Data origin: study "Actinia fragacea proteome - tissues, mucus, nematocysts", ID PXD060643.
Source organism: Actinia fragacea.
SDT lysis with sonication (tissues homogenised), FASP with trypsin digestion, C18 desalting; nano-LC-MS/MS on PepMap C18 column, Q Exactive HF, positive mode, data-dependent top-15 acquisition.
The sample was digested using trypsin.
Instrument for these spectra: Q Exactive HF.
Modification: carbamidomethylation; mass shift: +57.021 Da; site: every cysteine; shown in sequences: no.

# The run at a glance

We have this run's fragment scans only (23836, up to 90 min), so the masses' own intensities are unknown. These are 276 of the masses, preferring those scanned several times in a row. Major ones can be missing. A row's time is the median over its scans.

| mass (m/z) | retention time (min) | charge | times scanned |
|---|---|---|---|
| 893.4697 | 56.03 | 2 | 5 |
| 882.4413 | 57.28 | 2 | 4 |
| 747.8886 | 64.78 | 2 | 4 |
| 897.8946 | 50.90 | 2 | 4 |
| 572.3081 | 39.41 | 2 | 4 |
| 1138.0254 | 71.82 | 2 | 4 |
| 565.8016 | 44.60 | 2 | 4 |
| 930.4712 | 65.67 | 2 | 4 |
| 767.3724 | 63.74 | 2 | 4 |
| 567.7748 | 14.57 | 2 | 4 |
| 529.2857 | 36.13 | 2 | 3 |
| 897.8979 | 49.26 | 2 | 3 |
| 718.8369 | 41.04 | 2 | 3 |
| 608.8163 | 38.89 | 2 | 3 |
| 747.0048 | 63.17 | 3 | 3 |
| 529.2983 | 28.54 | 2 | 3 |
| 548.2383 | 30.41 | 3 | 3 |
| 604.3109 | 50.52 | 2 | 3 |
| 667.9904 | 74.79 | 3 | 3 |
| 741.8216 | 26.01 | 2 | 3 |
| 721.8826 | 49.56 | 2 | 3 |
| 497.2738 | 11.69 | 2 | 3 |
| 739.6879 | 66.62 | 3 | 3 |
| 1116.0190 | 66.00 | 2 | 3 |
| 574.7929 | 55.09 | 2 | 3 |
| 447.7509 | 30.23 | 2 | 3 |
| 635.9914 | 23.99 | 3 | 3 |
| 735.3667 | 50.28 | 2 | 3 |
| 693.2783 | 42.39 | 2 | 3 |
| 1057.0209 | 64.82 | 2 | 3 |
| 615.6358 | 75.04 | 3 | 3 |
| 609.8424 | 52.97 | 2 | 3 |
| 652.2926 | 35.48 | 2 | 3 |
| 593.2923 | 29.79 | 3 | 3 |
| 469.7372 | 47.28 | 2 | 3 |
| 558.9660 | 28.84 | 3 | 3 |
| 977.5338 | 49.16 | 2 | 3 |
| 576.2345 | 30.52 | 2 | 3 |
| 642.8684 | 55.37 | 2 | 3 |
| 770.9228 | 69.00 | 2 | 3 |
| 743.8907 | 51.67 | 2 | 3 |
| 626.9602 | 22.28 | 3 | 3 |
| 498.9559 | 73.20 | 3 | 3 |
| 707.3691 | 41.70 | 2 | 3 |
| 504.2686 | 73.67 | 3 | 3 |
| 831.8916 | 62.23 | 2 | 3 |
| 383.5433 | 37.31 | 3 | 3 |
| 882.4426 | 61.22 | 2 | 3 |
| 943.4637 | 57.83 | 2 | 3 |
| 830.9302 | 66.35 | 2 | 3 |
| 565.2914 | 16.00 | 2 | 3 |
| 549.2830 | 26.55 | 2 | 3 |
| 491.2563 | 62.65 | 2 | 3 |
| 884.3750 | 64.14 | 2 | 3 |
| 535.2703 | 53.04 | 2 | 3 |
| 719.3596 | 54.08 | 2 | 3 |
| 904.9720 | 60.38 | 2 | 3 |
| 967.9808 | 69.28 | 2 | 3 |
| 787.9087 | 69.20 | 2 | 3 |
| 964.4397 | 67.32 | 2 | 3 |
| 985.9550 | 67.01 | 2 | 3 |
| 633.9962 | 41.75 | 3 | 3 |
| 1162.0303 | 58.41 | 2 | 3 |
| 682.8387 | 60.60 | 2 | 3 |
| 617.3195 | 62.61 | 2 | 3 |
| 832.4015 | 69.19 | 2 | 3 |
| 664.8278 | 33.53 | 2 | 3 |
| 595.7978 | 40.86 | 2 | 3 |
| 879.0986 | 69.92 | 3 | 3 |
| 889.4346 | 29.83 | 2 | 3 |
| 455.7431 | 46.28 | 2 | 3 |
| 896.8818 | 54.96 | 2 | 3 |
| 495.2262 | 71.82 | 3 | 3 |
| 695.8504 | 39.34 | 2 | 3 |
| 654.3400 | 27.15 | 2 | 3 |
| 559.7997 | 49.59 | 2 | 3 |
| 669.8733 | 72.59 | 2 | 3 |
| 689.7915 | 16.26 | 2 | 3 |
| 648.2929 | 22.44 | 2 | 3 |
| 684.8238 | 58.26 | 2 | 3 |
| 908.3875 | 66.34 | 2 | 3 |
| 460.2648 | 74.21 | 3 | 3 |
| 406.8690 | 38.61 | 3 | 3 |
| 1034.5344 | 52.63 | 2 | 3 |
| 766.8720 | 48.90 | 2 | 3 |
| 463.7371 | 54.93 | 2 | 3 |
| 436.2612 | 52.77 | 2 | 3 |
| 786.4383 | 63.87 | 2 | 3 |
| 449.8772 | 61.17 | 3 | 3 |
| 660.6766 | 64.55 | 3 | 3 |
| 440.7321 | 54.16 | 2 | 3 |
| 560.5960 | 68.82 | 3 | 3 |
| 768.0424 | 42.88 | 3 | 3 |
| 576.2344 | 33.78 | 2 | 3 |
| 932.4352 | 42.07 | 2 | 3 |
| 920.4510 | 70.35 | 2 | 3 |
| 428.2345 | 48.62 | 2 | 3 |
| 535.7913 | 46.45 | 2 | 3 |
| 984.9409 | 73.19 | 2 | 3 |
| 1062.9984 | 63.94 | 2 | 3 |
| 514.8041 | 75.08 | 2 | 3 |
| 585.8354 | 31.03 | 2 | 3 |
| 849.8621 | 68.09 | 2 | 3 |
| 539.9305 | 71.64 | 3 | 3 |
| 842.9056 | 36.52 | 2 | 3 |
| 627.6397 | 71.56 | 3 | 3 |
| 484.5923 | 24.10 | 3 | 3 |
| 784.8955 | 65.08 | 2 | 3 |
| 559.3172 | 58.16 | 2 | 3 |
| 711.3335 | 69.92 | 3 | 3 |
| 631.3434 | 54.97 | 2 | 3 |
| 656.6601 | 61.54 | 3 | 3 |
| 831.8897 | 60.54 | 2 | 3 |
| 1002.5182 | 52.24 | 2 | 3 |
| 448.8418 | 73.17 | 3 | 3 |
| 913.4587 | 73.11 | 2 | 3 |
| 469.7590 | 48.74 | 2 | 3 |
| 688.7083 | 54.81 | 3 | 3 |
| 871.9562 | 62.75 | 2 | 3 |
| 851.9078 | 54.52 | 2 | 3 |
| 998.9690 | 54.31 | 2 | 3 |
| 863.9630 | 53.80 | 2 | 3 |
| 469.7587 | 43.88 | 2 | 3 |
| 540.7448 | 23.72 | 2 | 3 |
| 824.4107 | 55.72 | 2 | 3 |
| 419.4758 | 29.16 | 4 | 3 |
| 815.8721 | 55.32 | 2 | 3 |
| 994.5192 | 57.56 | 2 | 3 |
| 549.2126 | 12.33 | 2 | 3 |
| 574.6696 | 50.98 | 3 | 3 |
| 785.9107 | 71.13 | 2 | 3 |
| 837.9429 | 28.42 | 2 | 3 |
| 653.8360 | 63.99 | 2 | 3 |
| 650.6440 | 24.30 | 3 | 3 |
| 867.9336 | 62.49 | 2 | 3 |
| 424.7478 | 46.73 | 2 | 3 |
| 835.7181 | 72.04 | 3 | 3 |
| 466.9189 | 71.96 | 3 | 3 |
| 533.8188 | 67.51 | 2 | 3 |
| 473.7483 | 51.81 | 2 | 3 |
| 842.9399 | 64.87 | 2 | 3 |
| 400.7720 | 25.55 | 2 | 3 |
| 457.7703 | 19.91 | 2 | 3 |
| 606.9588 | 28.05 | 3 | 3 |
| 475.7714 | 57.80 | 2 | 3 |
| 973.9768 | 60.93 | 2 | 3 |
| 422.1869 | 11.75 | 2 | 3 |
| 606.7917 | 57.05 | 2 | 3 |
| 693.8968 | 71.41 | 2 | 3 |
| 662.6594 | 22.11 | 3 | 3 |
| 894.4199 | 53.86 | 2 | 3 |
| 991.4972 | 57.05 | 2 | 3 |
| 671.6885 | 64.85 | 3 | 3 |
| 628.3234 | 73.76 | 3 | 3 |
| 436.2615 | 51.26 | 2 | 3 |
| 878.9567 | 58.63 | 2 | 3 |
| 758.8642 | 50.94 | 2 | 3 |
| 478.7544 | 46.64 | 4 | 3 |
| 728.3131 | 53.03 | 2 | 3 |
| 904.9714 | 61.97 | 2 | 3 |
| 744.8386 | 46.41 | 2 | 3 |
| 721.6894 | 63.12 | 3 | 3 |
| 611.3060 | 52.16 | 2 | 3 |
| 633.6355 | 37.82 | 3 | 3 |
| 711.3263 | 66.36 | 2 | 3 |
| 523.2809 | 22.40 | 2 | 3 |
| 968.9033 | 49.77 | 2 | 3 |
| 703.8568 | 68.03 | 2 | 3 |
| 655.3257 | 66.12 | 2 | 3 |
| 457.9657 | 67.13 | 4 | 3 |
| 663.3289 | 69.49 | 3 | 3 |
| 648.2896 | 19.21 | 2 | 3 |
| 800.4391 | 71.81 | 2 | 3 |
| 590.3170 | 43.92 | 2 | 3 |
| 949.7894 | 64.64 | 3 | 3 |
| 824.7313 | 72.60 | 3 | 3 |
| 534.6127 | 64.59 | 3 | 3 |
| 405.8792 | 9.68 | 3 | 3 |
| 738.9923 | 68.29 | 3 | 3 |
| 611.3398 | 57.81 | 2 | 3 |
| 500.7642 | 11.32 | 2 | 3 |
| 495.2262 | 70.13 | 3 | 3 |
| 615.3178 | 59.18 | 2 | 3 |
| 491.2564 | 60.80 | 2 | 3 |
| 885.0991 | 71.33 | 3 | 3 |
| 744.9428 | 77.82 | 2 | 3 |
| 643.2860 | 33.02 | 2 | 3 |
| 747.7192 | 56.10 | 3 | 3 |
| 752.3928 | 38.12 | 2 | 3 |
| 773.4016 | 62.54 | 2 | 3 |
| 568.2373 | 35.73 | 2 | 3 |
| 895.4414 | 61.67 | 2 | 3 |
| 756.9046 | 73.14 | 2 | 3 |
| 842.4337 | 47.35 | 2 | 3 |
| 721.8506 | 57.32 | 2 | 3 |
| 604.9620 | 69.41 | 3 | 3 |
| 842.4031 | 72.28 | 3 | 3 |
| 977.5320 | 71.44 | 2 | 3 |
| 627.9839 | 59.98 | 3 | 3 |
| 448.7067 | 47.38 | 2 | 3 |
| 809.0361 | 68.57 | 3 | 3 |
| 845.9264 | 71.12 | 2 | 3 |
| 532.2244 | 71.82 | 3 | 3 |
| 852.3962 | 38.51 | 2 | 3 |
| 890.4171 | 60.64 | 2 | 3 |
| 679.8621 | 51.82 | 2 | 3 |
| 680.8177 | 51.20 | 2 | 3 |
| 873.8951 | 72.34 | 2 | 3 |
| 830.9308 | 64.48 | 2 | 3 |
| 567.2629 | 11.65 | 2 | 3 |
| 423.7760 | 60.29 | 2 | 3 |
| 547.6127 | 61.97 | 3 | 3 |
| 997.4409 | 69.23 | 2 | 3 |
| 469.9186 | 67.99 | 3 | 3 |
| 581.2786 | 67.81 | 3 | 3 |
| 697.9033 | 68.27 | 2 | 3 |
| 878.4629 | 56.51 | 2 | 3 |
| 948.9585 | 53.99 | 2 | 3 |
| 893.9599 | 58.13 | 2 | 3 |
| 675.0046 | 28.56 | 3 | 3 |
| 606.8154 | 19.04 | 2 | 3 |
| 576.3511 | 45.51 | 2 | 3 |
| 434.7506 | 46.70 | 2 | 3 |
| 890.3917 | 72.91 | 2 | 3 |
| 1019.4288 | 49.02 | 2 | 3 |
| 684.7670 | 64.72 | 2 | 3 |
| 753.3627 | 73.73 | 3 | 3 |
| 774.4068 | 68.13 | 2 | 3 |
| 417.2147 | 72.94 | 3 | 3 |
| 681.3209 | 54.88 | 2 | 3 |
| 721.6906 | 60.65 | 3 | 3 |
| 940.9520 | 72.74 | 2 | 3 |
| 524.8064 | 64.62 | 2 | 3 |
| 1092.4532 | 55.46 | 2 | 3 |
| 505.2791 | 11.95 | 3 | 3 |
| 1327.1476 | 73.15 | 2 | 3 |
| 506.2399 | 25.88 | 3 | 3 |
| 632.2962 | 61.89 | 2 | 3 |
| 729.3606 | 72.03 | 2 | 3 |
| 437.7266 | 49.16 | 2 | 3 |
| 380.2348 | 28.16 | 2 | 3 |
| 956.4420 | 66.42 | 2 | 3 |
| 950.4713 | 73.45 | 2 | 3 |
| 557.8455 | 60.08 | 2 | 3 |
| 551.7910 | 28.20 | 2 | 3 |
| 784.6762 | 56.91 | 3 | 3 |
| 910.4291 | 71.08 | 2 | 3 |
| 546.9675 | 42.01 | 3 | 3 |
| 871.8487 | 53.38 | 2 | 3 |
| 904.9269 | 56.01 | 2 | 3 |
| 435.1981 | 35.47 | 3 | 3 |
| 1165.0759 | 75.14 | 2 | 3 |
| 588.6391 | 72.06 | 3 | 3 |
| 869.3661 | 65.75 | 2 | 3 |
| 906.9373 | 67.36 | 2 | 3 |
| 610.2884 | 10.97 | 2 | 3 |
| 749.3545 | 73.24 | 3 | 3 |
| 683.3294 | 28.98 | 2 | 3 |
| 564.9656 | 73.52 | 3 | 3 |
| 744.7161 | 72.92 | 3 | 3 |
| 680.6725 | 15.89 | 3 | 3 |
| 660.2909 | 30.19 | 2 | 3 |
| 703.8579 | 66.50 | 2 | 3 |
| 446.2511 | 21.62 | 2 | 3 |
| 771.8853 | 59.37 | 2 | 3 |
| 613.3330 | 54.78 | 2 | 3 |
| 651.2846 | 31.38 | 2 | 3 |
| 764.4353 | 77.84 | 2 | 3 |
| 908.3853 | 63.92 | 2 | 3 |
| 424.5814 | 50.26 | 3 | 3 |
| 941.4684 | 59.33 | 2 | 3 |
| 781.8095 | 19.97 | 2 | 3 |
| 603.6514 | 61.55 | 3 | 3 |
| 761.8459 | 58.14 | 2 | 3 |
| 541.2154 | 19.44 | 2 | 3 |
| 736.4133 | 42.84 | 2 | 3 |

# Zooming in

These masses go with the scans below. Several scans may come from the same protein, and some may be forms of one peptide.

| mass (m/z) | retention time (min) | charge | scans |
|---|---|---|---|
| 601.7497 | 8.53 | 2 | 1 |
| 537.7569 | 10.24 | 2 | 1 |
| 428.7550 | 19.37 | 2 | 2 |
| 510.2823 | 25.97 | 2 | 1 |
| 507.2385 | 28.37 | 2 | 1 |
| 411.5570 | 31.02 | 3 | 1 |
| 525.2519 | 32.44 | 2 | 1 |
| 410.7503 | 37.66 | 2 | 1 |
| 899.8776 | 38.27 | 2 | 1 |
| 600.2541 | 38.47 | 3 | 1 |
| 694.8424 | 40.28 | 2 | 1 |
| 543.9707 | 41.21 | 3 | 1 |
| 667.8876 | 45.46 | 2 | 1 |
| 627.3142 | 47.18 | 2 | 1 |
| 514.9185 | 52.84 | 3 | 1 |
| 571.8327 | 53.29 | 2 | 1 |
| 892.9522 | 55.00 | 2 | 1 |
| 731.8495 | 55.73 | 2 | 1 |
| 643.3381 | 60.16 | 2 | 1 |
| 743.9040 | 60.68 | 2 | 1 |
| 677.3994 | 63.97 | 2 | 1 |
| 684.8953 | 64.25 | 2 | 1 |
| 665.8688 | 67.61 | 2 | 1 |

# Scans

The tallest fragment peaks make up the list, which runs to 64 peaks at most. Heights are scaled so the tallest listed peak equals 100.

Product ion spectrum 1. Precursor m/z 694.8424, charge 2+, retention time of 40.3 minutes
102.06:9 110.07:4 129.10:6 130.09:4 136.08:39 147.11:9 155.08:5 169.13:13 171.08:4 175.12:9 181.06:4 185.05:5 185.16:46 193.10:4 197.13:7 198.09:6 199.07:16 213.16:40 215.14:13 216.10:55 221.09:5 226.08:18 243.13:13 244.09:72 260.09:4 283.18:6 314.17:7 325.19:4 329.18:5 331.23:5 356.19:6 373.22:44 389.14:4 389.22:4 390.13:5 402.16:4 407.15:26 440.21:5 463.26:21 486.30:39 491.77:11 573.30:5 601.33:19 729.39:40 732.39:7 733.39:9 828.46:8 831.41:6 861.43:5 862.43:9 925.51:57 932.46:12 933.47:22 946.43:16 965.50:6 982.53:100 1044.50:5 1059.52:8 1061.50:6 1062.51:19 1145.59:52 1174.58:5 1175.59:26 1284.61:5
Call: NEYGPVQDLPTR [0.99]
Source protein: Pyruvate carboxylase (LOC116302224, A0A6P8IKJ8, Actinia tenebrosa)
Annotation:
| m/z | ion |
|---|---|
| 102.06 | immonium E |
| 136.08 | immonium Y |
| 155.08 | int(GP) |
| 169.13 | int(PV-CO) |
| 175.12 | y1 |
| 193.10 | int(YG-CO) |
| 197.13 | int(PV) |
| 216.10 | a2 |
| 221.09 | int(YG) |
| 226.08 | b2-H2O |
| 244.09 | b2 |
| 325.19 | int(PVQ) |
| 356.19 | y3-NH3 |
| 373.22 | y3 |
| 389.14 | b3-H2O |
| 390.13 | b3-NH3 |
| 407.15 | b3 |
| 440.21 | int(PVQD) |
| 463.26 | y8(2+) |
| 486.30 | y4 |
| 491.77 | y9(2+) |
| 573.30 | y10(2+) |
| 601.33 | y5 |
| 729.39 | y6 |
| 828.46 | y7 |
| 925.51 | y8 |
| 965.50 | y9-NH3 |
| 982.53 | y9 |
| 1145.59 | y10 |

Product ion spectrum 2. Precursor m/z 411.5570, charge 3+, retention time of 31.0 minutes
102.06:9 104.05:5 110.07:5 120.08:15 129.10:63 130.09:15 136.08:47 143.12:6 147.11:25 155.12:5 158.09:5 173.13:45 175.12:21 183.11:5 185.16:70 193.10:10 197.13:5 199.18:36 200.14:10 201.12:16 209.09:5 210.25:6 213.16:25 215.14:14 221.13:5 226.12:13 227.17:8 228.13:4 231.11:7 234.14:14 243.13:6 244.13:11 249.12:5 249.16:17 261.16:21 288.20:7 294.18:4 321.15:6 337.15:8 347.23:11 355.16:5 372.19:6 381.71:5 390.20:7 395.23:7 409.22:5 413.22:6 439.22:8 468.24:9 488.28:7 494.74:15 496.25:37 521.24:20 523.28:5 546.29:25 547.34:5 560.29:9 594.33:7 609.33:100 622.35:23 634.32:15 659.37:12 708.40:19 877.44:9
Call: unknown

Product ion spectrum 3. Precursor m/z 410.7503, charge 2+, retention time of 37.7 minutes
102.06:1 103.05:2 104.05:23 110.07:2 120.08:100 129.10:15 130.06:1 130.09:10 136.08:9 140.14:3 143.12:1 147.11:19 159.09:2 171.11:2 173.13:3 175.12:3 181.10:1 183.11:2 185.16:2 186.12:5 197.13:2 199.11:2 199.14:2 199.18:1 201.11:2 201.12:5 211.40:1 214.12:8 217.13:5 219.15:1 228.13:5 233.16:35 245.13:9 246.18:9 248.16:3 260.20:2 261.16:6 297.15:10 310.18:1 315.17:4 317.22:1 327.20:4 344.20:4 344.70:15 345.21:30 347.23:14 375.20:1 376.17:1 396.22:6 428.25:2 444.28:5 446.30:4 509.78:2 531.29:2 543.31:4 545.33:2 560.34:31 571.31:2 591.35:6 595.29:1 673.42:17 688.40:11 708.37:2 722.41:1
Call: FLNVTVK [0.98]
Source protein: ATP synthase subunit g, mitochondrial-like (LOC116297156, A0A6P8I0D5, Actinia tenebrosa)
Annotation:
| m/z | ion |
|---|---|
| 120.08 | immonium F |
| 129.10 | y1-H2O |
| 130.09 | y1-NH3 |
| 147.11 | y1 |
| 173.13 | int(VT-CO) |
| 183.11 | int(VT-H2O) |
| 186.12 | int(NV-CO) |
| 201.12 | int(VT) |
| 214.12 | int(NV) |
| 228.13 | int(LN) |
| 233.16 | a2 |
| 246.18 | y2 |
| 261.16 | b2 |
| 297.15 | int(NVT-H2O) |
| 315.17 | int(NVT) |
| 327.20 | int(LNV) |
| 347.23 | y3 |
| 375.20 | b3 |
| 428.25 | int(LNVT) |
| 446.30 | y4 |
| 543.31 | y5-NH3 |
| 560.34 | y5 |
| 673.42 | y6 |
Further peaks fit a co-eluting peptide: MPFVPTK (2+), giving y2 248.16, y3 345.21, b3 376.17, y4 444.28, y5 591.35, y6 688.40

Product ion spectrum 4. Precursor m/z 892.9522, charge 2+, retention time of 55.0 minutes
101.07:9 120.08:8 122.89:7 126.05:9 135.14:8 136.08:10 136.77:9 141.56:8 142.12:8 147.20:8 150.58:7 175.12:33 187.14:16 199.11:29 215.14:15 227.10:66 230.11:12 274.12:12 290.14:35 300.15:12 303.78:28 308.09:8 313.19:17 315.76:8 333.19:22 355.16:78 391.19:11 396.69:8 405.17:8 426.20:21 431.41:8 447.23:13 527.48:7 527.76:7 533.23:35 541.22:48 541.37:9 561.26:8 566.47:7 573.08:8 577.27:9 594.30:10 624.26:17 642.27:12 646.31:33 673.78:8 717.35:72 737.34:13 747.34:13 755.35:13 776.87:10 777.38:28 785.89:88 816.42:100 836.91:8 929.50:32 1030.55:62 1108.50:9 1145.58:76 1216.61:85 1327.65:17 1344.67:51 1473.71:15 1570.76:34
Call: LTPEQADTIVALQDDR [0.99]
Source protein: Myosin light chain 3, skeletal muscle isoform-like (LOC116306322, A0A6P8IYH4, Actinia tenebrosa)
Annotation:
| m/z | ion |
|---|---|
| 101.07 | immonium Q |
| 175.12 | y1 |
| 187.14 | a2 |
| 199.11 | int(TP) |
| 215.14 | b2 |
| 227.10 | int(PE) |
| 290.14 | y2 |
| 313.19 | int(ALQ) |
| 355.16 | int(PEQ) |
| 405.17 | y3 |
| 426.20 | int(PEQA) |
| 533.23 | y4 |
| 541.22 | int(PEQAD) |
| 642.27 | int(PEQADT) |
| 646.31 | y5 |
| 717.35 | y6 |
| 737.34 | b7-H2O |
| 755.35 | b7 |
| 776.87 | y14-H2O(2+) |
| 777.38 | y14-NH3(2+) |
| 785.89 | y14(2+) |
| 816.42 | y7 |
| 929.50 | y8 |
| 1030.55 | y9 |
| 1145.58 | y10 |
| 1216.61 | y11 |
| 1327.65 | y12-NH3 |
| 1344.67 | y12 |
| 1473.71 | y13 |
| 1570.76 | y14 |

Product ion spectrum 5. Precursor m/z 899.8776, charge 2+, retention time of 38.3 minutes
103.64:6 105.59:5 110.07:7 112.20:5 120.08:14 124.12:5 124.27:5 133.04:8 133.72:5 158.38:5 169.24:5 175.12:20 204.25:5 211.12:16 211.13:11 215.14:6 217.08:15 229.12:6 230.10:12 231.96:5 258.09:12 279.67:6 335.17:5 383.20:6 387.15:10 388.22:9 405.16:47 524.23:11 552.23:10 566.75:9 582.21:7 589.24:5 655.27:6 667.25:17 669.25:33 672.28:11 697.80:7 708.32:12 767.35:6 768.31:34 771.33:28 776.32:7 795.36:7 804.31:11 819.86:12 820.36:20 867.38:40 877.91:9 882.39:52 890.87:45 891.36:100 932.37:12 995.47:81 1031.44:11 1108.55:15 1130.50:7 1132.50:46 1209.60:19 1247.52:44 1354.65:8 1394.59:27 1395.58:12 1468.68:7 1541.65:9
Call: CPFFDHQVVSCSCR [0.99]
Source protein: Macrophage scavenger receptor types I and II-like (LOC116295359, A0A6P8HUD5, Actinia tenebrosa)
Annotation:
| m/z | ion |
|---|---|
| 110.07 | immonium H |
| 120.08 | immonium F |
| 133.04 | a1 |
| 175.12 | y1 |
| 230.10 | a2 |
| 258.09 | b2 |
| 387.15 | b3-H2O |
| 405.16 | b3 |
| 524.23 | a4 |
| 552.23 | b4 |
| 566.75 | y9(2+) |
| 582.21 | y4 |
| 667.25 | b5 |
| 669.25 | y5 |
| 697.80 | y11(2+) |
| 768.31 | y6 |
| 771.33 | y12(2+) |
| 776.32 | a6 |
| 804.31 | b6 |
| 819.86 | y13(2+) |
| 867.38 | y7 |
| 890.87 | p-H2O(2+) |
| 891.36 | p-NH3(2+) |
| 932.37 | b7 |
| 1031.44 | b8 |
| 1130.50 | b9 |
| 1132.50 | y9 |
| 1247.52 | y10 |
| 1394.59 | y11 |
| 1541.65 | y12 |

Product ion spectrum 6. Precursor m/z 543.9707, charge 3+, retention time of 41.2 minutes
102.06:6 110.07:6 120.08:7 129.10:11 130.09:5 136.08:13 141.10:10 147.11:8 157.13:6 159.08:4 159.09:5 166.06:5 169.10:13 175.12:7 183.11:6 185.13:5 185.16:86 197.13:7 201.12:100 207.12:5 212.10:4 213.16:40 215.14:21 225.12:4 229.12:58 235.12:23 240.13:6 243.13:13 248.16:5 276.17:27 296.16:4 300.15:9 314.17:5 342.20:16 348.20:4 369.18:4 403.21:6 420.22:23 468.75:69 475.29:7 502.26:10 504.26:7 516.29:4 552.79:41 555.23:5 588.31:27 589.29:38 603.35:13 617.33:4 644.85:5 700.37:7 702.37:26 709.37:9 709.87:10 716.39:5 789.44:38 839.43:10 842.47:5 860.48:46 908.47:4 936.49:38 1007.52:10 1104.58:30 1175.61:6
Call: IVEIAPAPHISPETR [0.99]
Source protein: Pyruvate carboxylase (LOC116302224, A0A6P8IKJ8, Actinia tenebrosa)
Annotation:
| m/z | ion |
|---|---|
| 102.06 | immonium E |
| 110.07 | immonium H |
| 141.10 | int(AP-CO) |
| 157.13 | int(IA-CO) |
| 169.10 | int(AP) |
| 175.12 | y1 |
| 183.11 | int(IS-H2O) |
| 185.13 | int(IA) |
| 185.16 | a2 |
| 201.12 | int(IS) |
| 207.12 | int(PH-CO) |
| 213.16 | b2 |
| 215.14 | int(EI-CO) |
| 225.12 | int(EI-H2O) |
| 235.12 | int(PH) |
| 240.13 | int(APA) |
| 243.13 | int(EI) |
| 276.17 | y2 |
| 296.16 | int(EIA-H2O) |
| 314.17 | int(EIA) |
| 342.20 | b3 |
| 348.20 | int(PHI) |
| 403.21 | int(PAPH) |
| 420.22 | y7(2+) |
| 468.75 | y8(2+) |
| 502.26 | y4 |
| 504.26 | y9(2+) |
| 516.29 | int(PAPHI) |
| 552.79 | y10(2+) |
| 588.31 | y11(2+) |
| 589.29 | y5 |
| 644.85 | y12(2+) |
| 700.37 | y13-H2O(2+) |
| 709.37 | y13(2+) |
| 709.87 | y13(2+)+i |
| 839.43 | y7 |
| 936.49 | y8 |
| 1007.52 | y9 |
| 1104.58 | y10 |
| 1175.61 | y11 |
Further peaks fit a co-eluting peptide: DLASVQNLTK (2+), giving y1 147.11, b2 229.12, y2 248.16, b3 300.15, y4 475.29, y7 789.44, y8 860.48

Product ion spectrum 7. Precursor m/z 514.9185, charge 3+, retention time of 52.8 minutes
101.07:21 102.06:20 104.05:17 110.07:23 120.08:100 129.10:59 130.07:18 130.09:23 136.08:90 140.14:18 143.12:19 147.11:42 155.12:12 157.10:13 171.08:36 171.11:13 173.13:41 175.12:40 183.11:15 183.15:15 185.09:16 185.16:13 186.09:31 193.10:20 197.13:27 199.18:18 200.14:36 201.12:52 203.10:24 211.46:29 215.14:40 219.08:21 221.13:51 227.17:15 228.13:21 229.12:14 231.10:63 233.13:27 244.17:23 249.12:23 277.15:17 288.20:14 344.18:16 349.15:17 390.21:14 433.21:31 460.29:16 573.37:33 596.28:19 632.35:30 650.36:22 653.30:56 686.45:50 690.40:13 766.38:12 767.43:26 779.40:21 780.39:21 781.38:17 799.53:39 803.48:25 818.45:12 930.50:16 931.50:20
Call: GQYLMPSIGYGSNR [0.99]
Source protein: 60S ribosomal protein L32 (LOC116296352, A0A6P8HXZ4, Actinia tenebrosa)
Annotation:
| m/z | ion |
|---|---|
| 101.07 | immonium Q |
| 104.05 | immonium M |
| 136.08 | immonium Y |
| 175.12 | y1 |
| 186.09 | b2 |
| 349.15 | b3 |
| 433.21 | y4 |
| 596.28 | y5 |
| 653.30 | y6 |
| 766.38 | y7 |

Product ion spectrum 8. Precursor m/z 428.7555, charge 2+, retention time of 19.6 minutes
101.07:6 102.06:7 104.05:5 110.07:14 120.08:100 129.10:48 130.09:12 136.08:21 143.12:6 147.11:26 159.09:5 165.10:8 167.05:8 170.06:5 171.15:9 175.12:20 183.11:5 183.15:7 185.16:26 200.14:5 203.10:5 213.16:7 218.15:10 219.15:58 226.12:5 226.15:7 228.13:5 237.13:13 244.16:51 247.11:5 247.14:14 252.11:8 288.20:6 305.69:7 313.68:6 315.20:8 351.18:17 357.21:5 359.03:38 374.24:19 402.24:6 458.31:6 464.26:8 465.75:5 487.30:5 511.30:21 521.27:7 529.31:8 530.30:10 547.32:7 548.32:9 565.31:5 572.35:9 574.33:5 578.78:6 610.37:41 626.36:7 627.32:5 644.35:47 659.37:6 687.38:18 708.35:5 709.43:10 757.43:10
Call: FVVHNLK [0.99]
Source protein: 60S ribosomal protein L32 (LOC116296352, A0A6P8HXZ4, Actinia tenebrosa)
Annotation:
| m/z | ion |
|---|---|
| 110.07 | immonium H |
| 120.08 | immonium F |
| 129.10 | y1-H2O |
| 130.09 | y1-NH3 |
| 147.11 | y1 |
| 219.15 | a2 |
| 247.14 | b2 |
| 305.69 | y5(2+) |
| 351.18 | int(VHN) |
| 357.21 | y3-NH3 |
| 374.24 | y3 |
| 464.26 | int(VHNL) |
| 511.30 | y4 |
| 610.37 | y5 |
| 709.43 | y6 |

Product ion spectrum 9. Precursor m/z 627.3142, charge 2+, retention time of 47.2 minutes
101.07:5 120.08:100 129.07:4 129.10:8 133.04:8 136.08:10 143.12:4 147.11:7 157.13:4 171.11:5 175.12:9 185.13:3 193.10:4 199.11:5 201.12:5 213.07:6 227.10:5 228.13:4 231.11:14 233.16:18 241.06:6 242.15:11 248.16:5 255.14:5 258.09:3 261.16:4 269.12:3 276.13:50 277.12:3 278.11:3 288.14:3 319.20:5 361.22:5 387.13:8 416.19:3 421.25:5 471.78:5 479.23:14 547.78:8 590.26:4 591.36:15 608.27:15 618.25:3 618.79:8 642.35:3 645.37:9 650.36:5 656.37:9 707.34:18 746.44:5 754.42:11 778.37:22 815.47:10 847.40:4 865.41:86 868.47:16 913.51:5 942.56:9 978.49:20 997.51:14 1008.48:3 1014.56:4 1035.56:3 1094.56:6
Call: GAFISAVECATK [0.99]
Source protein: Pyrroline-5-carboxylate reductase (LOC116305329, A0A6P8IUV2, Actinia tenebrosa)
Annotation:
| m/z | ion |
|---|---|
| 101.07 | a2 |
| 120.08 | immonium F |
| 129.07 | b2 |
| 129.10 | y1-H2O |
| 133.04 | immonium C(cam) |
| 143.12 | int(AV-CO) |
| 147.11 | y1 |
| 171.11 | int(AV) |
| 201.12 | int(IS) |
| 233.16 | int(FI-CO) |
| 248.16 | y2 |
| 261.16 | int(FI) |
| 276.13 | b3 |
| 319.20 | y3 |
| 479.23 | y4 |
| 590.26 | y5-H2O |
| 608.27 | y5 |
| 618.79 | p-NH3(2+) |
| 707.34 | y6 |
| 778.37 | y7 |
| 847.40 | y8-H2O |
| 865.41 | y8 |
| 978.49 | y9 |

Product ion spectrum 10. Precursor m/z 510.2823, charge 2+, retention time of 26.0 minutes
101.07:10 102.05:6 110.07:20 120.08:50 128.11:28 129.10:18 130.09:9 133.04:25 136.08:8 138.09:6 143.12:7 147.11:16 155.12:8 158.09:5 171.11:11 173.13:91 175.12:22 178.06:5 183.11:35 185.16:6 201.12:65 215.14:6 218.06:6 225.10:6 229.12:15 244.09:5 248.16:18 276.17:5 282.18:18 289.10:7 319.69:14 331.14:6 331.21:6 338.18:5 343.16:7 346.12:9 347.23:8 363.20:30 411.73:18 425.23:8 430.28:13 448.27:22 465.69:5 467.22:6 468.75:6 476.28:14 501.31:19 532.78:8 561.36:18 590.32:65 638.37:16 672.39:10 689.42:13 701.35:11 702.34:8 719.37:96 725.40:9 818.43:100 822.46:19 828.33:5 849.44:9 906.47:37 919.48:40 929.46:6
Call: LGCQITVTK [0.99]
Source protein: Adrenodoxin-like (LOC116304537, A0A6P8IVI2, Actinia tenebrosa)
Annotation:
| m/z | ion |
|---|---|
| 101.07 | immonium Q |
| 129.10 | y1-H2O |
| 130.09 | y1-NH3 |
| 133.04 | immonium C(cam) |
| 143.12 | a2 |
| 147.11 | y1 |
| 171.11 | b2 |
| 248.16 | y2 |
| 331.14 | b3 |
| 347.23 | y3 |
| 425.23 | y7(2+) |
| 448.27 | y4 |
| 561.36 | y5 |
| 672.39 | y6-NH3 |
| 689.42 | y6 |
| 849.44 | y7 |
| 906.47 | y8 |
Further peaks fit a co-eluting peptide: VTVENLSTR (2+), giving y1 175.12, b2 201.12, y2 276.17, y3 363.20, y4 476.28, y5 590.32, y6 719.37, y7 818.43, y8 919.48

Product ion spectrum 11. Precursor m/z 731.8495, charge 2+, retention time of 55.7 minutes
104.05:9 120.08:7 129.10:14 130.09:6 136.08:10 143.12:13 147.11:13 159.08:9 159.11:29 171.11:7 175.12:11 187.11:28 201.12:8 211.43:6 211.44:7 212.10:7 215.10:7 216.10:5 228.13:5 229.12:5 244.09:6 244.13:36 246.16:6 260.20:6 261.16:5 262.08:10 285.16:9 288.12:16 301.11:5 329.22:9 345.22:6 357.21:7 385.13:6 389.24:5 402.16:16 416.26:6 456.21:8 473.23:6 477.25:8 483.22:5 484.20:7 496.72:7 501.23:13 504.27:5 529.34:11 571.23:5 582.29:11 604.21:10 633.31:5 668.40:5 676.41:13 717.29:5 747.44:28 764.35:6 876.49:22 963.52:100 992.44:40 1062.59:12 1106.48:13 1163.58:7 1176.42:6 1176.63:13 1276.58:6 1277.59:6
Call: SVGLNPMMEDIEK [0.99]
Source protein: Myosin light chain 3, skeletal muscle isoform-like (LOC116306322, A0A6P8IYH4, Actinia tenebrosa)
Annotation:
| m/z | ion |
|---|---|
| 104.05 | immonium M |
| 129.10 | y1-H2O |
| 130.09 | y1-NH3 |
| 147.11 | y1 |
| 159.11 | a2 |
| 187.11 | b2 |
| 244.13 | b3 |
| 285.16 | int(GLN) |
| 329.22 | a4 |
| 357.21 | b4 |
| 389.24 | y3 |
| 496.72 | y8(2+) |
| 504.27 | y4 |
| 604.21 | int(PMMED) |
| 633.31 | y5 |
| 717.29 | int(PMMEDI) |
| 764.35 | y6 |
| 992.44 | y8 |
| 1106.48 | y9 |
| 1276.58 | y11 |
| 1277.59 | y11+i |

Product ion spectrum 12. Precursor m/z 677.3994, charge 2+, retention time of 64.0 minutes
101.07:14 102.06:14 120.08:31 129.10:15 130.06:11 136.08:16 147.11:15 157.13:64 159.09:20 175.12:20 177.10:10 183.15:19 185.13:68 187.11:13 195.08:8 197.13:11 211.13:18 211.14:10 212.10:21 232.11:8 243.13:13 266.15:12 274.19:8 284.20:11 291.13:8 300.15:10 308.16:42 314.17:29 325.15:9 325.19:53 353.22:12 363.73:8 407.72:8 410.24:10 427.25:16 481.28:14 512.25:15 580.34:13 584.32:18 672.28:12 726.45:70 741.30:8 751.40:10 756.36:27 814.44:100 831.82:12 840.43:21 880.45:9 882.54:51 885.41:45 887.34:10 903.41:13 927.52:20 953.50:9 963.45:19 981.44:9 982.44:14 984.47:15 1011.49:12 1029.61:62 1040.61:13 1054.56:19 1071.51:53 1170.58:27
Call: NPIFGVPLAQAVK [0.90]
Source protein: RalA-binding protein 1-A-like (LOC116292327, A0A6P8HHZ8, Actinia tenebrosa)
Annotation:
| m/z | ion |
|---|---|
| 101.07 | immonium Q |
| 120.08 | immonium F |
| 129.10 | y1-H2O |
| 147.11 | y1 |
| 195.08 | b2-NH3 |
| 212.10 | b2 |
| 308.16 | b3-NH3 |
| 325.19 | b3 |
| 363.73 | y7(2+) |
| 410.24 | int(PLAQ) |
| 481.28 | int(PLAQA) |
| 512.25 | b5-NH3 |
| 580.34 | int(PLAQAV) |
| 726.45 | y7 |
| 882.54 | y9 |
| 1029.61 | y10 |
Further peaks fit a co-eluting peptide: AIVSVEGDYFVR (2+), giving y1 175.12, b2 185.13, y2 274.19, b3 284.20, y4 584.32, y6 756.36, y7 885.41, y8 984.47, y9 1071.51, y10 1170.58

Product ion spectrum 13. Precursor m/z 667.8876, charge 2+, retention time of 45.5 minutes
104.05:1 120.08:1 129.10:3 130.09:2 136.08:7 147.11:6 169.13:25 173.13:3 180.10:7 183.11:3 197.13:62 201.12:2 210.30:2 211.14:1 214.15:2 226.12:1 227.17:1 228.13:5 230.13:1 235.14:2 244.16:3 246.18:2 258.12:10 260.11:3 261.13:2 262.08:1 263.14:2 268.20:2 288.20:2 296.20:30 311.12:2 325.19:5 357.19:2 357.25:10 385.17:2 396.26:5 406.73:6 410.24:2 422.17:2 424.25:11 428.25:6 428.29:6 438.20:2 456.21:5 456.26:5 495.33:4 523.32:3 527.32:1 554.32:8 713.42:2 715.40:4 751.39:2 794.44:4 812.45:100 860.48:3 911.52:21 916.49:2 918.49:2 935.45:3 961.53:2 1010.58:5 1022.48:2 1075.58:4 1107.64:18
Call: AGVPVVPGTEAPIK [0.99]
Source protein: Pyruvate carboxylase (LOC116302224, A0A6P8IKJ8, Actinia tenebrosa)
Annotation:
| m/z | ion |
|---|---|
| 129.10 | y1-H2O |
| 130.09 | y1-NH3 |
| 147.11 | y1 |
| 169.13 | int(VP-CO) |
| 197.13 | int(VP) |
| 211.14 | int(PI) |
| 228.13 | b3 |
| 296.20 | int(VPV) |
| 325.19 | b4 |
| 357.25 | y3 |
| 385.17 | int(PGTE) |
| 396.26 | a5 |
| 406.73 | y8(2+) |
| 424.25 | b5 |
| 428.29 | y4 |
| 456.21 | int(PGTEA) |
| 456.26 | y9(2+) |
| 495.33 | a6 |
| 523.32 | b6 |
| 554.32 | y11(2+) |
| 715.40 | y7 |
| 794.44 | y8-H2O |
| 812.45 | y8 |
| 911.52 | y9 |
| 1010.58 | y10 |
| 1075.58 | b12 |
| 1107.64 | y11 |
Further peaks fit a co-eluting peptide: IM[+15.9949]NTFSVVPSPK (2+), giving y2 244.16, b2 261.13, y4 428.25, y5 527.32, y7 713.42, y8 860.48, y9 961.53

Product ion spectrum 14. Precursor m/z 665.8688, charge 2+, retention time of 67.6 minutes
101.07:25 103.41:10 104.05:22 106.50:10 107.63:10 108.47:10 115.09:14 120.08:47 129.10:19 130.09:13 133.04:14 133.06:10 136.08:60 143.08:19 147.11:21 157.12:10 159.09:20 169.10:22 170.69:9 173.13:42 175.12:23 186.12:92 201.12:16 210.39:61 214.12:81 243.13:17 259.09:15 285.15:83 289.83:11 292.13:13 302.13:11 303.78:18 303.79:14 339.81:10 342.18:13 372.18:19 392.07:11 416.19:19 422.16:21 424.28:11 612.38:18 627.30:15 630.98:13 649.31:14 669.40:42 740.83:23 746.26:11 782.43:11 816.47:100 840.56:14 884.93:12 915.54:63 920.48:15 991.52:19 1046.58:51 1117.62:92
Call: NVAMVFGPNILR [0.99]
Source protein: Rho GTPase-activating protein 24-like isoform X1 (LOC116301229, A0A6P8IHG6, Actinia tenebrosa)
Annotation:
| m/z | ion |
|---|---|
| 104.05 | immonium M |
| 120.08 | immonium F |
| 175.12 | y1 |
| 186.12 | a2 |
| 214.12 | b2 |
| 285.15 | b3 |
| 416.19 | b4 |
| 612.38 | y5 |
| 669.40 | y6 |
| 816.47 | y7 |
| 915.54 | y8 |
| 1046.58 | y9 |
| 1117.62 | y10 |

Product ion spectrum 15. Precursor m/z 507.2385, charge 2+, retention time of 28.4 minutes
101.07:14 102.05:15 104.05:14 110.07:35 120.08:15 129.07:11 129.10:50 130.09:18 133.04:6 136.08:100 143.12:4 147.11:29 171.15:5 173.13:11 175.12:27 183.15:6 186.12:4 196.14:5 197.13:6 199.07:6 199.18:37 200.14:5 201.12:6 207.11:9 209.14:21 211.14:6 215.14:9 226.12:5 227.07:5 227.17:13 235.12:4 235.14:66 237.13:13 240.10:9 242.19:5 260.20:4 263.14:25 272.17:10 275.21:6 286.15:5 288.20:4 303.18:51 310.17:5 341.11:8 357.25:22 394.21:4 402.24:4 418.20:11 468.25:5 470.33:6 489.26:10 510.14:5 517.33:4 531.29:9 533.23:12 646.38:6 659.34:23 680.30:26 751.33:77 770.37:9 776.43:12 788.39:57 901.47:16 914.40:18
Call: VYAFDDQR [0.99]
Source protein: Prolyl endopeptidase FAP-like isoform X1 (LOC116288625, A0A6P8HFE3, Actinia tenebrosa)
Annotation:
| m/z | ion |
|---|---|
| 101.07 | immonium Q |
| 120.08 | immonium F |
| 136.08 | immonium Y |
| 175.12 | y1 |
| 235.14 | a2 |
| 263.14 | b2 |
| 286.15 | y2-NH3 |
| 303.18 | y2 |
| 418.20 | y3 |
| 533.23 | y4 |
| 680.30 | y5 |
| 751.33 | y6 |
| 914.40 | y7 |

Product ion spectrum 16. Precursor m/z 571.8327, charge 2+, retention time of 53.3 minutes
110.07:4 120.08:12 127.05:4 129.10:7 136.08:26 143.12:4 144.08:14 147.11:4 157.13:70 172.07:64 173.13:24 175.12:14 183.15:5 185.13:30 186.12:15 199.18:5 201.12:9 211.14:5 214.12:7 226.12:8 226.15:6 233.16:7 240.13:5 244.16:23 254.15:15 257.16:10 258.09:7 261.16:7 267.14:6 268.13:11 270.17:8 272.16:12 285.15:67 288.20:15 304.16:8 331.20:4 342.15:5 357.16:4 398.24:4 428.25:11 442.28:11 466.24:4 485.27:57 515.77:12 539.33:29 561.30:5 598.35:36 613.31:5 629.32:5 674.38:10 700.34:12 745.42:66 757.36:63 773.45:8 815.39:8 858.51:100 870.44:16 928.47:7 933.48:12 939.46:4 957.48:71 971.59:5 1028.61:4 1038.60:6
Call: NGIIFIGPSPK [0.99]
Source protein: Pyruvate carboxylase (LOC116302224, A0A6P8IKJ8, Actinia tenebrosa)
Annotation:
| m/z | ion |
|---|---|
| 120.08 | immonium F |
| 129.10 | y1-H2O |
| 144.08 | a2 |
| 147.11 | y1 |
| 172.07 | b2 |
| 226.15 | y2-H2O |
| 233.16 | int(IF-CO) |
| 244.16 | y2 |
| 257.16 | a3 |
| 261.16 | int(IF) |
| 267.14 | b3-H2O |
| 268.13 | b3-NH3 |
| 285.15 | b3 |
| 331.20 | y3 |
| 398.24 | b4 |
| 428.25 | y4 |
| 485.27 | y5 |
| 598.35 | y6 |
| 745.42 | y7 |
| 858.51 | y8 |
| 971.59 | y9 |
| 1028.61 | y10 |
Further peaks fit a co-eluting peptide: AISLGSFQYR (2+), giving y1 175.12, b2 185.13, b3 272.16, y3 466.24, y4 613.31, y5 700.34, y6 757.36, y7 870.44, y8 957.48

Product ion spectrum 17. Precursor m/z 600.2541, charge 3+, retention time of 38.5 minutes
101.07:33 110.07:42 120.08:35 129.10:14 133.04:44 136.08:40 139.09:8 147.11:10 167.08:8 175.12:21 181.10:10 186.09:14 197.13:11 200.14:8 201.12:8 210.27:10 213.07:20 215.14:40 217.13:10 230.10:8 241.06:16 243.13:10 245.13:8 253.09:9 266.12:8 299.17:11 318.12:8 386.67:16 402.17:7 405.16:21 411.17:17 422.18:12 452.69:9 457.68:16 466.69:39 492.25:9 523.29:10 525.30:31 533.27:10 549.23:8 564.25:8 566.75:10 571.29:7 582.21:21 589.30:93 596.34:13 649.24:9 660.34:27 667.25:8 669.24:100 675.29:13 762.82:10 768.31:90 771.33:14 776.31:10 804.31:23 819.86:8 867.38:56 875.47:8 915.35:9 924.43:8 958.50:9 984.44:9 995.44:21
The same neutral mass as scan 5, at another charge and at about the same time. The peaks in common include that scan's y1, y4, y5, y6, y7, y9(2+), y12(2+) and y13(2+).
Call: CPFFDHQVVSCSCR [0.99]
Source protein: Macrophage scavenger receptor types I and II-like (LOC116295359, A0A6P8HUD5, Actinia tenebrosa)
Annotation:
| m/z | ion |
|---|---|
| 101.07 | immonium Q |
| 110.07 | immonium H |
| 120.08 | immonium F |
| 133.04 | a1 |
| 175.12 | y1 |
| 217.13 | int(PF-CO) |
| 230.10 | a2 |
| 245.13 | int(PF) |
| 253.09 | int(DH) |
| 266.12 | int(HQ) |
| 318.12 | y2-NH3 |
| 405.16 | b3 |
| 422.18 | y3 |
| 457.68 | b7-H2O(2+) |
| 466.69 | b7(2+) |
| 566.75 | y9(2+) |
| 582.21 | y4 |
| 649.24 | b5-H2O |
| 667.25 | b5 |
| 669.24 | y5 |
| 762.82 | y12-NH3(2+) |
| 768.31 | y6 |
| 771.33 | y12(2+) |
| 776.31 | a6 |
| 804.31 | b6 |
| 819.86 | y13(2+) |
| 867.38 | y7 |
| 915.35 | b7-NH3 |
| 995.44 | y8 |
Further peaks fit a co-eluting peptide: EIANLAPPTM[+15.9949]K (2+), giving y1 147.11, b2 243.13, y4 492.25, y5 589.30, y6 660.34, y9 958.50

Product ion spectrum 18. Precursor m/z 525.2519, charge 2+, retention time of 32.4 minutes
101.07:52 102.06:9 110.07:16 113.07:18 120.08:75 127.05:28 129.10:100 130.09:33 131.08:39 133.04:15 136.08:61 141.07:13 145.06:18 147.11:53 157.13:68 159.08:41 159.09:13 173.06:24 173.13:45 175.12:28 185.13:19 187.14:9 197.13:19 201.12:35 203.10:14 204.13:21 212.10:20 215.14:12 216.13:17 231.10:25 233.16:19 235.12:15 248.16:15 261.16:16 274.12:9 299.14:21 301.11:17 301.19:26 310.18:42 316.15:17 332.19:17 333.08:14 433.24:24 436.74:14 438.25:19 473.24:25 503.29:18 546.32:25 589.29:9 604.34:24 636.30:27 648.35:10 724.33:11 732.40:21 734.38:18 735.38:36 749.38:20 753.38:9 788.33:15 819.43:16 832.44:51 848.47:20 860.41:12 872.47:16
Call: GDQLYYYK [0.99]
Source protein: Rho GTPase-activating protein 24-like isoform X1 (LOC116301229, A0A6P8IHG6, Actinia tenebrosa)
Annotation:
| m/z | ion |
|---|---|
| 101.07 | immonium Q |
| 129.10 | y1-H2O |
| 130.09 | y1-NH3 |
| 136.08 | immonium Y |
| 145.06 | a2 |
| 147.11 | y1 |
| 173.06 | b2 |
| 301.11 | b3 |
| 310.18 | y2 |
| 473.24 | y3 |
| 636.30 | y4 |
| 749.38 | y5 |
| 860.41 | y6-NH3 |

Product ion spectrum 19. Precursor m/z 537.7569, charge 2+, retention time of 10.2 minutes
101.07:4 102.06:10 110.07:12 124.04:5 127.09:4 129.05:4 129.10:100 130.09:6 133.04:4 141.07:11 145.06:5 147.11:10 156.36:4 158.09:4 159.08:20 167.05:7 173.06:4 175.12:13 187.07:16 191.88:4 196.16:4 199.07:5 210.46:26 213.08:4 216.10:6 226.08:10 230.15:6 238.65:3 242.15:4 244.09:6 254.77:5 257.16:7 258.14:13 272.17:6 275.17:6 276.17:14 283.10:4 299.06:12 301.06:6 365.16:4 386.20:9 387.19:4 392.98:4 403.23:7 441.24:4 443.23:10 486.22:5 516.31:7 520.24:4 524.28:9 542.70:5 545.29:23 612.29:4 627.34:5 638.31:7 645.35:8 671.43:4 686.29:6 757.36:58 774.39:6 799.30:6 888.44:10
Call: GENEELQQK [0.99]
Source protein: Homer protein homolog 2-like isoform X3 (LOC116294609, A0A6P8HZK8, Actinia tenebrosa)
Annotation:
| m/z | ion |
|---|---|
| 101.07 | immonium Q |
| 102.06 | immonium E |
| 129.10 | y1-H2O |
| 130.09 | y1-NH3 |
| 147.11 | y1 |
| 159.08 | a2 |
| 187.07 | b2 |
| 257.16 | y2-H2O |
| 258.14 | y2-NH3 |
| 275.17 | y2 |
| 283.10 | b3-H2O |
| 386.20 | y3-NH3 |
| 403.23 | y3 |
| 486.22 | int(NEEL) |
| 516.31 | y4 |
| 627.34 | y5-H2O |
| 645.35 | y5 |
| 757.36 | y6-NH3 |
| 774.39 | y6 |
| 888.44 | y7 |

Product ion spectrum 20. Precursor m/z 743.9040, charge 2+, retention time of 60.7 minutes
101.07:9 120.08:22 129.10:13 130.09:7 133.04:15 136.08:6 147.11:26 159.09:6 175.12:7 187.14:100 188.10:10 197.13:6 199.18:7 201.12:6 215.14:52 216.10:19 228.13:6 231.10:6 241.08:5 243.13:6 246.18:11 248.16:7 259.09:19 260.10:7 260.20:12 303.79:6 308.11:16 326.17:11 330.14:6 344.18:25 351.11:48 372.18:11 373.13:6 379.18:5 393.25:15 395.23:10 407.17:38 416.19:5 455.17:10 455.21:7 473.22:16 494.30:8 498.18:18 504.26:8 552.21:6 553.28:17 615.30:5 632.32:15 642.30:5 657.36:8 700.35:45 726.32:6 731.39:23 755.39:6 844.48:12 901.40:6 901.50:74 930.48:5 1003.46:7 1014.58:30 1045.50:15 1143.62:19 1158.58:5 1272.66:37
Call: TLEELGLVQEDIK [0.99]
Source protein: Pyruvate carboxylase (LOC116302224, A0A6P8IKJ8, Actinia tenebrosa)
Annotation:
| m/z | ion |
|---|---|
| 101.07 | immonium Q |
| 129.10 | y1-H2O |
| 130.09 | y1-NH3 |
| 147.11 | y1 |
| 187.14 | a2 |
| 197.13 | b2-H2O |
| 215.14 | b2 |
| 228.13 | int(VQ) |
| 231.10 | int(EE-CO) |
| 241.08 | int(EE-H2O) |
| 243.13 | int(LE) |
| 259.09 | int(EE) |
| 260.20 | y2 |
| 326.17 | b3-H2O |
| 344.18 | b3 |
| 372.18 | int(LEE) |
| 373.13 | int(QED) |
| 455.21 | b4-H2O |
| 473.22 | b4 |
| 504.26 | y4 |
| 615.30 | y5-NH3 |
| 632.32 | y5 |
| 731.39 | y6 |
| 844.48 | y7 |
| 901.50 | y8 |
| 1014.58 | y9 |
| 1143.62 | y10 |
| 1272.66 | y11 |

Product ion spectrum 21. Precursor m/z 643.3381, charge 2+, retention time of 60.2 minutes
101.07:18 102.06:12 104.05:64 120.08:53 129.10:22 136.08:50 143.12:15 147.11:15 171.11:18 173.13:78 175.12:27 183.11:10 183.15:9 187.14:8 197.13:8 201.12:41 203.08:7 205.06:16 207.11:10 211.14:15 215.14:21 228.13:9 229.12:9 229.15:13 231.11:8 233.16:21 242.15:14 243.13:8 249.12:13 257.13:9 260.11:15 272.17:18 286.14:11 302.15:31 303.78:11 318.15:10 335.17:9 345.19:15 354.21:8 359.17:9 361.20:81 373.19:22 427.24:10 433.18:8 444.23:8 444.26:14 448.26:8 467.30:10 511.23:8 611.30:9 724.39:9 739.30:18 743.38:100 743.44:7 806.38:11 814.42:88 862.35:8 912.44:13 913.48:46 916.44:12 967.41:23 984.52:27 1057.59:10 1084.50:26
Call: LGMAVAPVADWR [0.99]
Source protein: Prolyl endopeptidase FAP-like isoform X1 (LOC116288625, A0A6P8HFE3, Actinia tenebrosa)
Annotation:
| m/z | ion |
|---|---|
| 104.05 | immonium M |
| 143.12 | a2 |
| 171.11 | b2 |
| 175.12 | y1 |
| 242.15 | int(AVA) |
| 260.11 | int(GMA) |
| 286.14 | int(VAD) |
| 302.15 | b3 |
| 345.19 | a4 |
| 359.17 | int(GMAV) |
| 361.20 | y2 |
| 373.19 | b4 |
| 743.38 | y6 |
| 814.42 | y7 |
| 913.48 | y8 |
| 984.52 | y9 |
Further peaks fit a co-eluting peptide: SLGDTFTDLGMK (2+), giving y1 147.11, b2 201.12, y3 335.17, y4 448.26, y8 912.44, y10 1084.50

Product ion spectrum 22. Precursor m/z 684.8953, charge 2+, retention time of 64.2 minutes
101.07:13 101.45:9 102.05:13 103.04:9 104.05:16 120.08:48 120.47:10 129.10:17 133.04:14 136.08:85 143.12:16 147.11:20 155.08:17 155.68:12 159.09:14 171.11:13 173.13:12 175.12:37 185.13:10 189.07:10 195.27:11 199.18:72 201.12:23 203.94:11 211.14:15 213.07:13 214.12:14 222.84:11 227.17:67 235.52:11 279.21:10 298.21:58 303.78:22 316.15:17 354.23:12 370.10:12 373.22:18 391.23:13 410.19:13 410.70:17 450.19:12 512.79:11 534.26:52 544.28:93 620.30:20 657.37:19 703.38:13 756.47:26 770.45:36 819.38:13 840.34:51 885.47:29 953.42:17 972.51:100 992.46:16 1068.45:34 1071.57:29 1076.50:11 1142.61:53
Call: ILAVSDLLPNGTR [0.99]
Source protein: Pyruvate carboxylase (LOC116302224, A0A6P8IKJ8, Actinia tenebrosa)
Annotation:
| m/z | ion |
|---|---|
| 143.12 | int(AV-CO) |
| 171.11 | int(AV) |
| 175.12 | y1 |
| 185.13 | int(LA) |
| 199.18 | a2 |
| 211.14 | int(LP) |
| 227.17 | b2 |
| 298.21 | b3 |
| 316.15 | int(SDL) |
| 544.28 | y5 |
| 657.37 | y6 |
| 770.45 | y7 |
| 885.47 | y8 |
| 972.51 | y9 |
| 1071.57 | y10 |
| 1142.61 | y11 |

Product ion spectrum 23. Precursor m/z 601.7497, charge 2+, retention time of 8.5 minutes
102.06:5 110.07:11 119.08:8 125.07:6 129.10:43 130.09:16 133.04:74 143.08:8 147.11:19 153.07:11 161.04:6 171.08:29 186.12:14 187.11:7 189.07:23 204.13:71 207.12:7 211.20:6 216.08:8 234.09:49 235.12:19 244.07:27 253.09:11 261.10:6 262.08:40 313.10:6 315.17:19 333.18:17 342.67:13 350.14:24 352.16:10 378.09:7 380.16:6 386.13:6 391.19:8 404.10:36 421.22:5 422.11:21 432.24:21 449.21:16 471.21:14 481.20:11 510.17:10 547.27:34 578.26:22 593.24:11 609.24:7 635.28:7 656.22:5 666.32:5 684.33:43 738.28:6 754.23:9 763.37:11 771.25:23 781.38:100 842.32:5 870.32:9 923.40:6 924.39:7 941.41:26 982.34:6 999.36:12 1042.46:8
Call: no reliable match

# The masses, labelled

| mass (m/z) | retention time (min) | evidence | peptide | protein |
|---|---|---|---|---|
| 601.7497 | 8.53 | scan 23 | unknown | - |
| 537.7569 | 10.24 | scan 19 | GENEELQQK | Homer protein homolog 2-like isoform X3 (A0A6P8HZK8) |
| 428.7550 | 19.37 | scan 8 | FVVHNLK | 60S ribosomal protein L32 (A0A6P8HXZ4) |
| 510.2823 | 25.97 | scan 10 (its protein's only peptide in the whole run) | LGCQITVTK | Adrenodoxin-like (A0A6P8IVI2) (rests on one peptide) |
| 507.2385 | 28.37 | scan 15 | VYAFDDQR | Prolyl endopeptidase FAP-like isoform X1 (A0A6P8HFE3) |
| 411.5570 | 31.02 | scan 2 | unknown | - |
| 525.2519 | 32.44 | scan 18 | GDQLYYYK | Rho GTPase-activating protein 24-like isoform X1 (A0A6P8IHG6) |
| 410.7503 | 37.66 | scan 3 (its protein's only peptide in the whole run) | FLNVTVK | ATP synthase subunit g, mitochondrial-like (A0A6P8I0D5) (rests on one peptide) |
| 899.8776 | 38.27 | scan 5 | CPFFDHQVVSCSCR | Macrophage scavenger receptor types I and II-like (A0A6P8HUD5) |
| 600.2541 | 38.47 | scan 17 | CPFFDHQVVSCSCR | Macrophage scavenger receptor types I and II-like (A0A6P8HUD5) |
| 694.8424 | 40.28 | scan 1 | NEYGPVQDLPTR | Pyruvate carboxylase (A0A6P8IKJ8) |
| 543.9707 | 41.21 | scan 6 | IVEIAPAPHISPETR | Pyruvate carboxylase (A0A6P8IKJ8) |
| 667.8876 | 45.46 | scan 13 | AGVPVVPGTEAPIK | Pyruvate carboxylase (A0A6P8IKJ8) |
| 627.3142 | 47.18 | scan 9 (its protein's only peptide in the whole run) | GAFISAVECATK | Pyrroline-5-carboxylate reductase (A0A6P8IUV2) (rests on one peptide) |
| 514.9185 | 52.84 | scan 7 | GQYLMPSIGYGSNR | 60S ribosomal protein L32 (A0A6P8HXZ4) |
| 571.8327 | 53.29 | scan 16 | NGIIFIGPSPK | Pyruvate carboxylase (A0A6P8IKJ8) |
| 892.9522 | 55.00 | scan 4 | LTPEQADTIVALQDDR | Myosin light chain 3, skeletal muscle isoform-like (A0A6P8IYH4) |
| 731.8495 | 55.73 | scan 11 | SVGLNPMMEDIEK | Myosin light chain 3, skeletal muscle isoform-like (A0A6P8IYH4) |
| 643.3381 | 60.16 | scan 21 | LGMAVAPVADWR | Prolyl endopeptidase FAP-like isoform X1 (A0A6P8HFE3) |
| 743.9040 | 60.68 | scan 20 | TLEELGLVQEDIK | Pyruvate carboxylase (A0A6P8IKJ8) |
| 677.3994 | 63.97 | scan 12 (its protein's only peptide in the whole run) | NPIFGVPLAQAVK | RalA-binding protein 1-A-like (A0A6P8HHZ8) (rests on one peptide) |
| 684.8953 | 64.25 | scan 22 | ILAVSDLLPNGTR | Pyruvate carboxylase (A0A6P8IKJ8) |
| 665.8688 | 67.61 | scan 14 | NVAMVFGPNILR | Rho GTPase-activating protein 24-like isoform X1 (A0A6P8IHG6) |

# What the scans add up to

- Scans 1, 6, 13, 16, 20 and 22: 6 peptides of Pyruvate carboxylase (LOC116302224, A0A6P8IKJ8, Actinia tenebrosa). These scans cover residues 147-157, 175-188, 287-301, 369-381, 1041-1052 and 1078-1090 of its 1197 residues.
- Scans 4 and 11: 2 peptides of Myosin light chain 3, skeletal muscle isoform-like (LOC116306322, A0A6P8IYH4, Actinia tenebrosa). These scans cover residues 38-50 and 114-129 of its 144 residues.
- Scans 7 and 8: 2 peptides of 60S ribosomal protein L32 (LOC116296352, A0A6P8HXZ4, Actinia tenebrosa). These scans cover residues 49-62 and 75-81 of its 83 residues.
- Scans 14 and 18: 2 peptides of Rho GTPase-activating protein 24-like isoform X1 (LOC116301229, A0A6P8IHG6, Actinia tenebrosa). These scans cover residues 40-47 and 284-295 of its 471 residues.
- Scans 15 and 21: 2 peptides of Prolyl endopeptidase FAP-like isoform X1 (LOC116288625, A0A6P8HFE3, Actinia tenebrosa). These scans cover residues 458-465 and 703-714 of its 821 residues.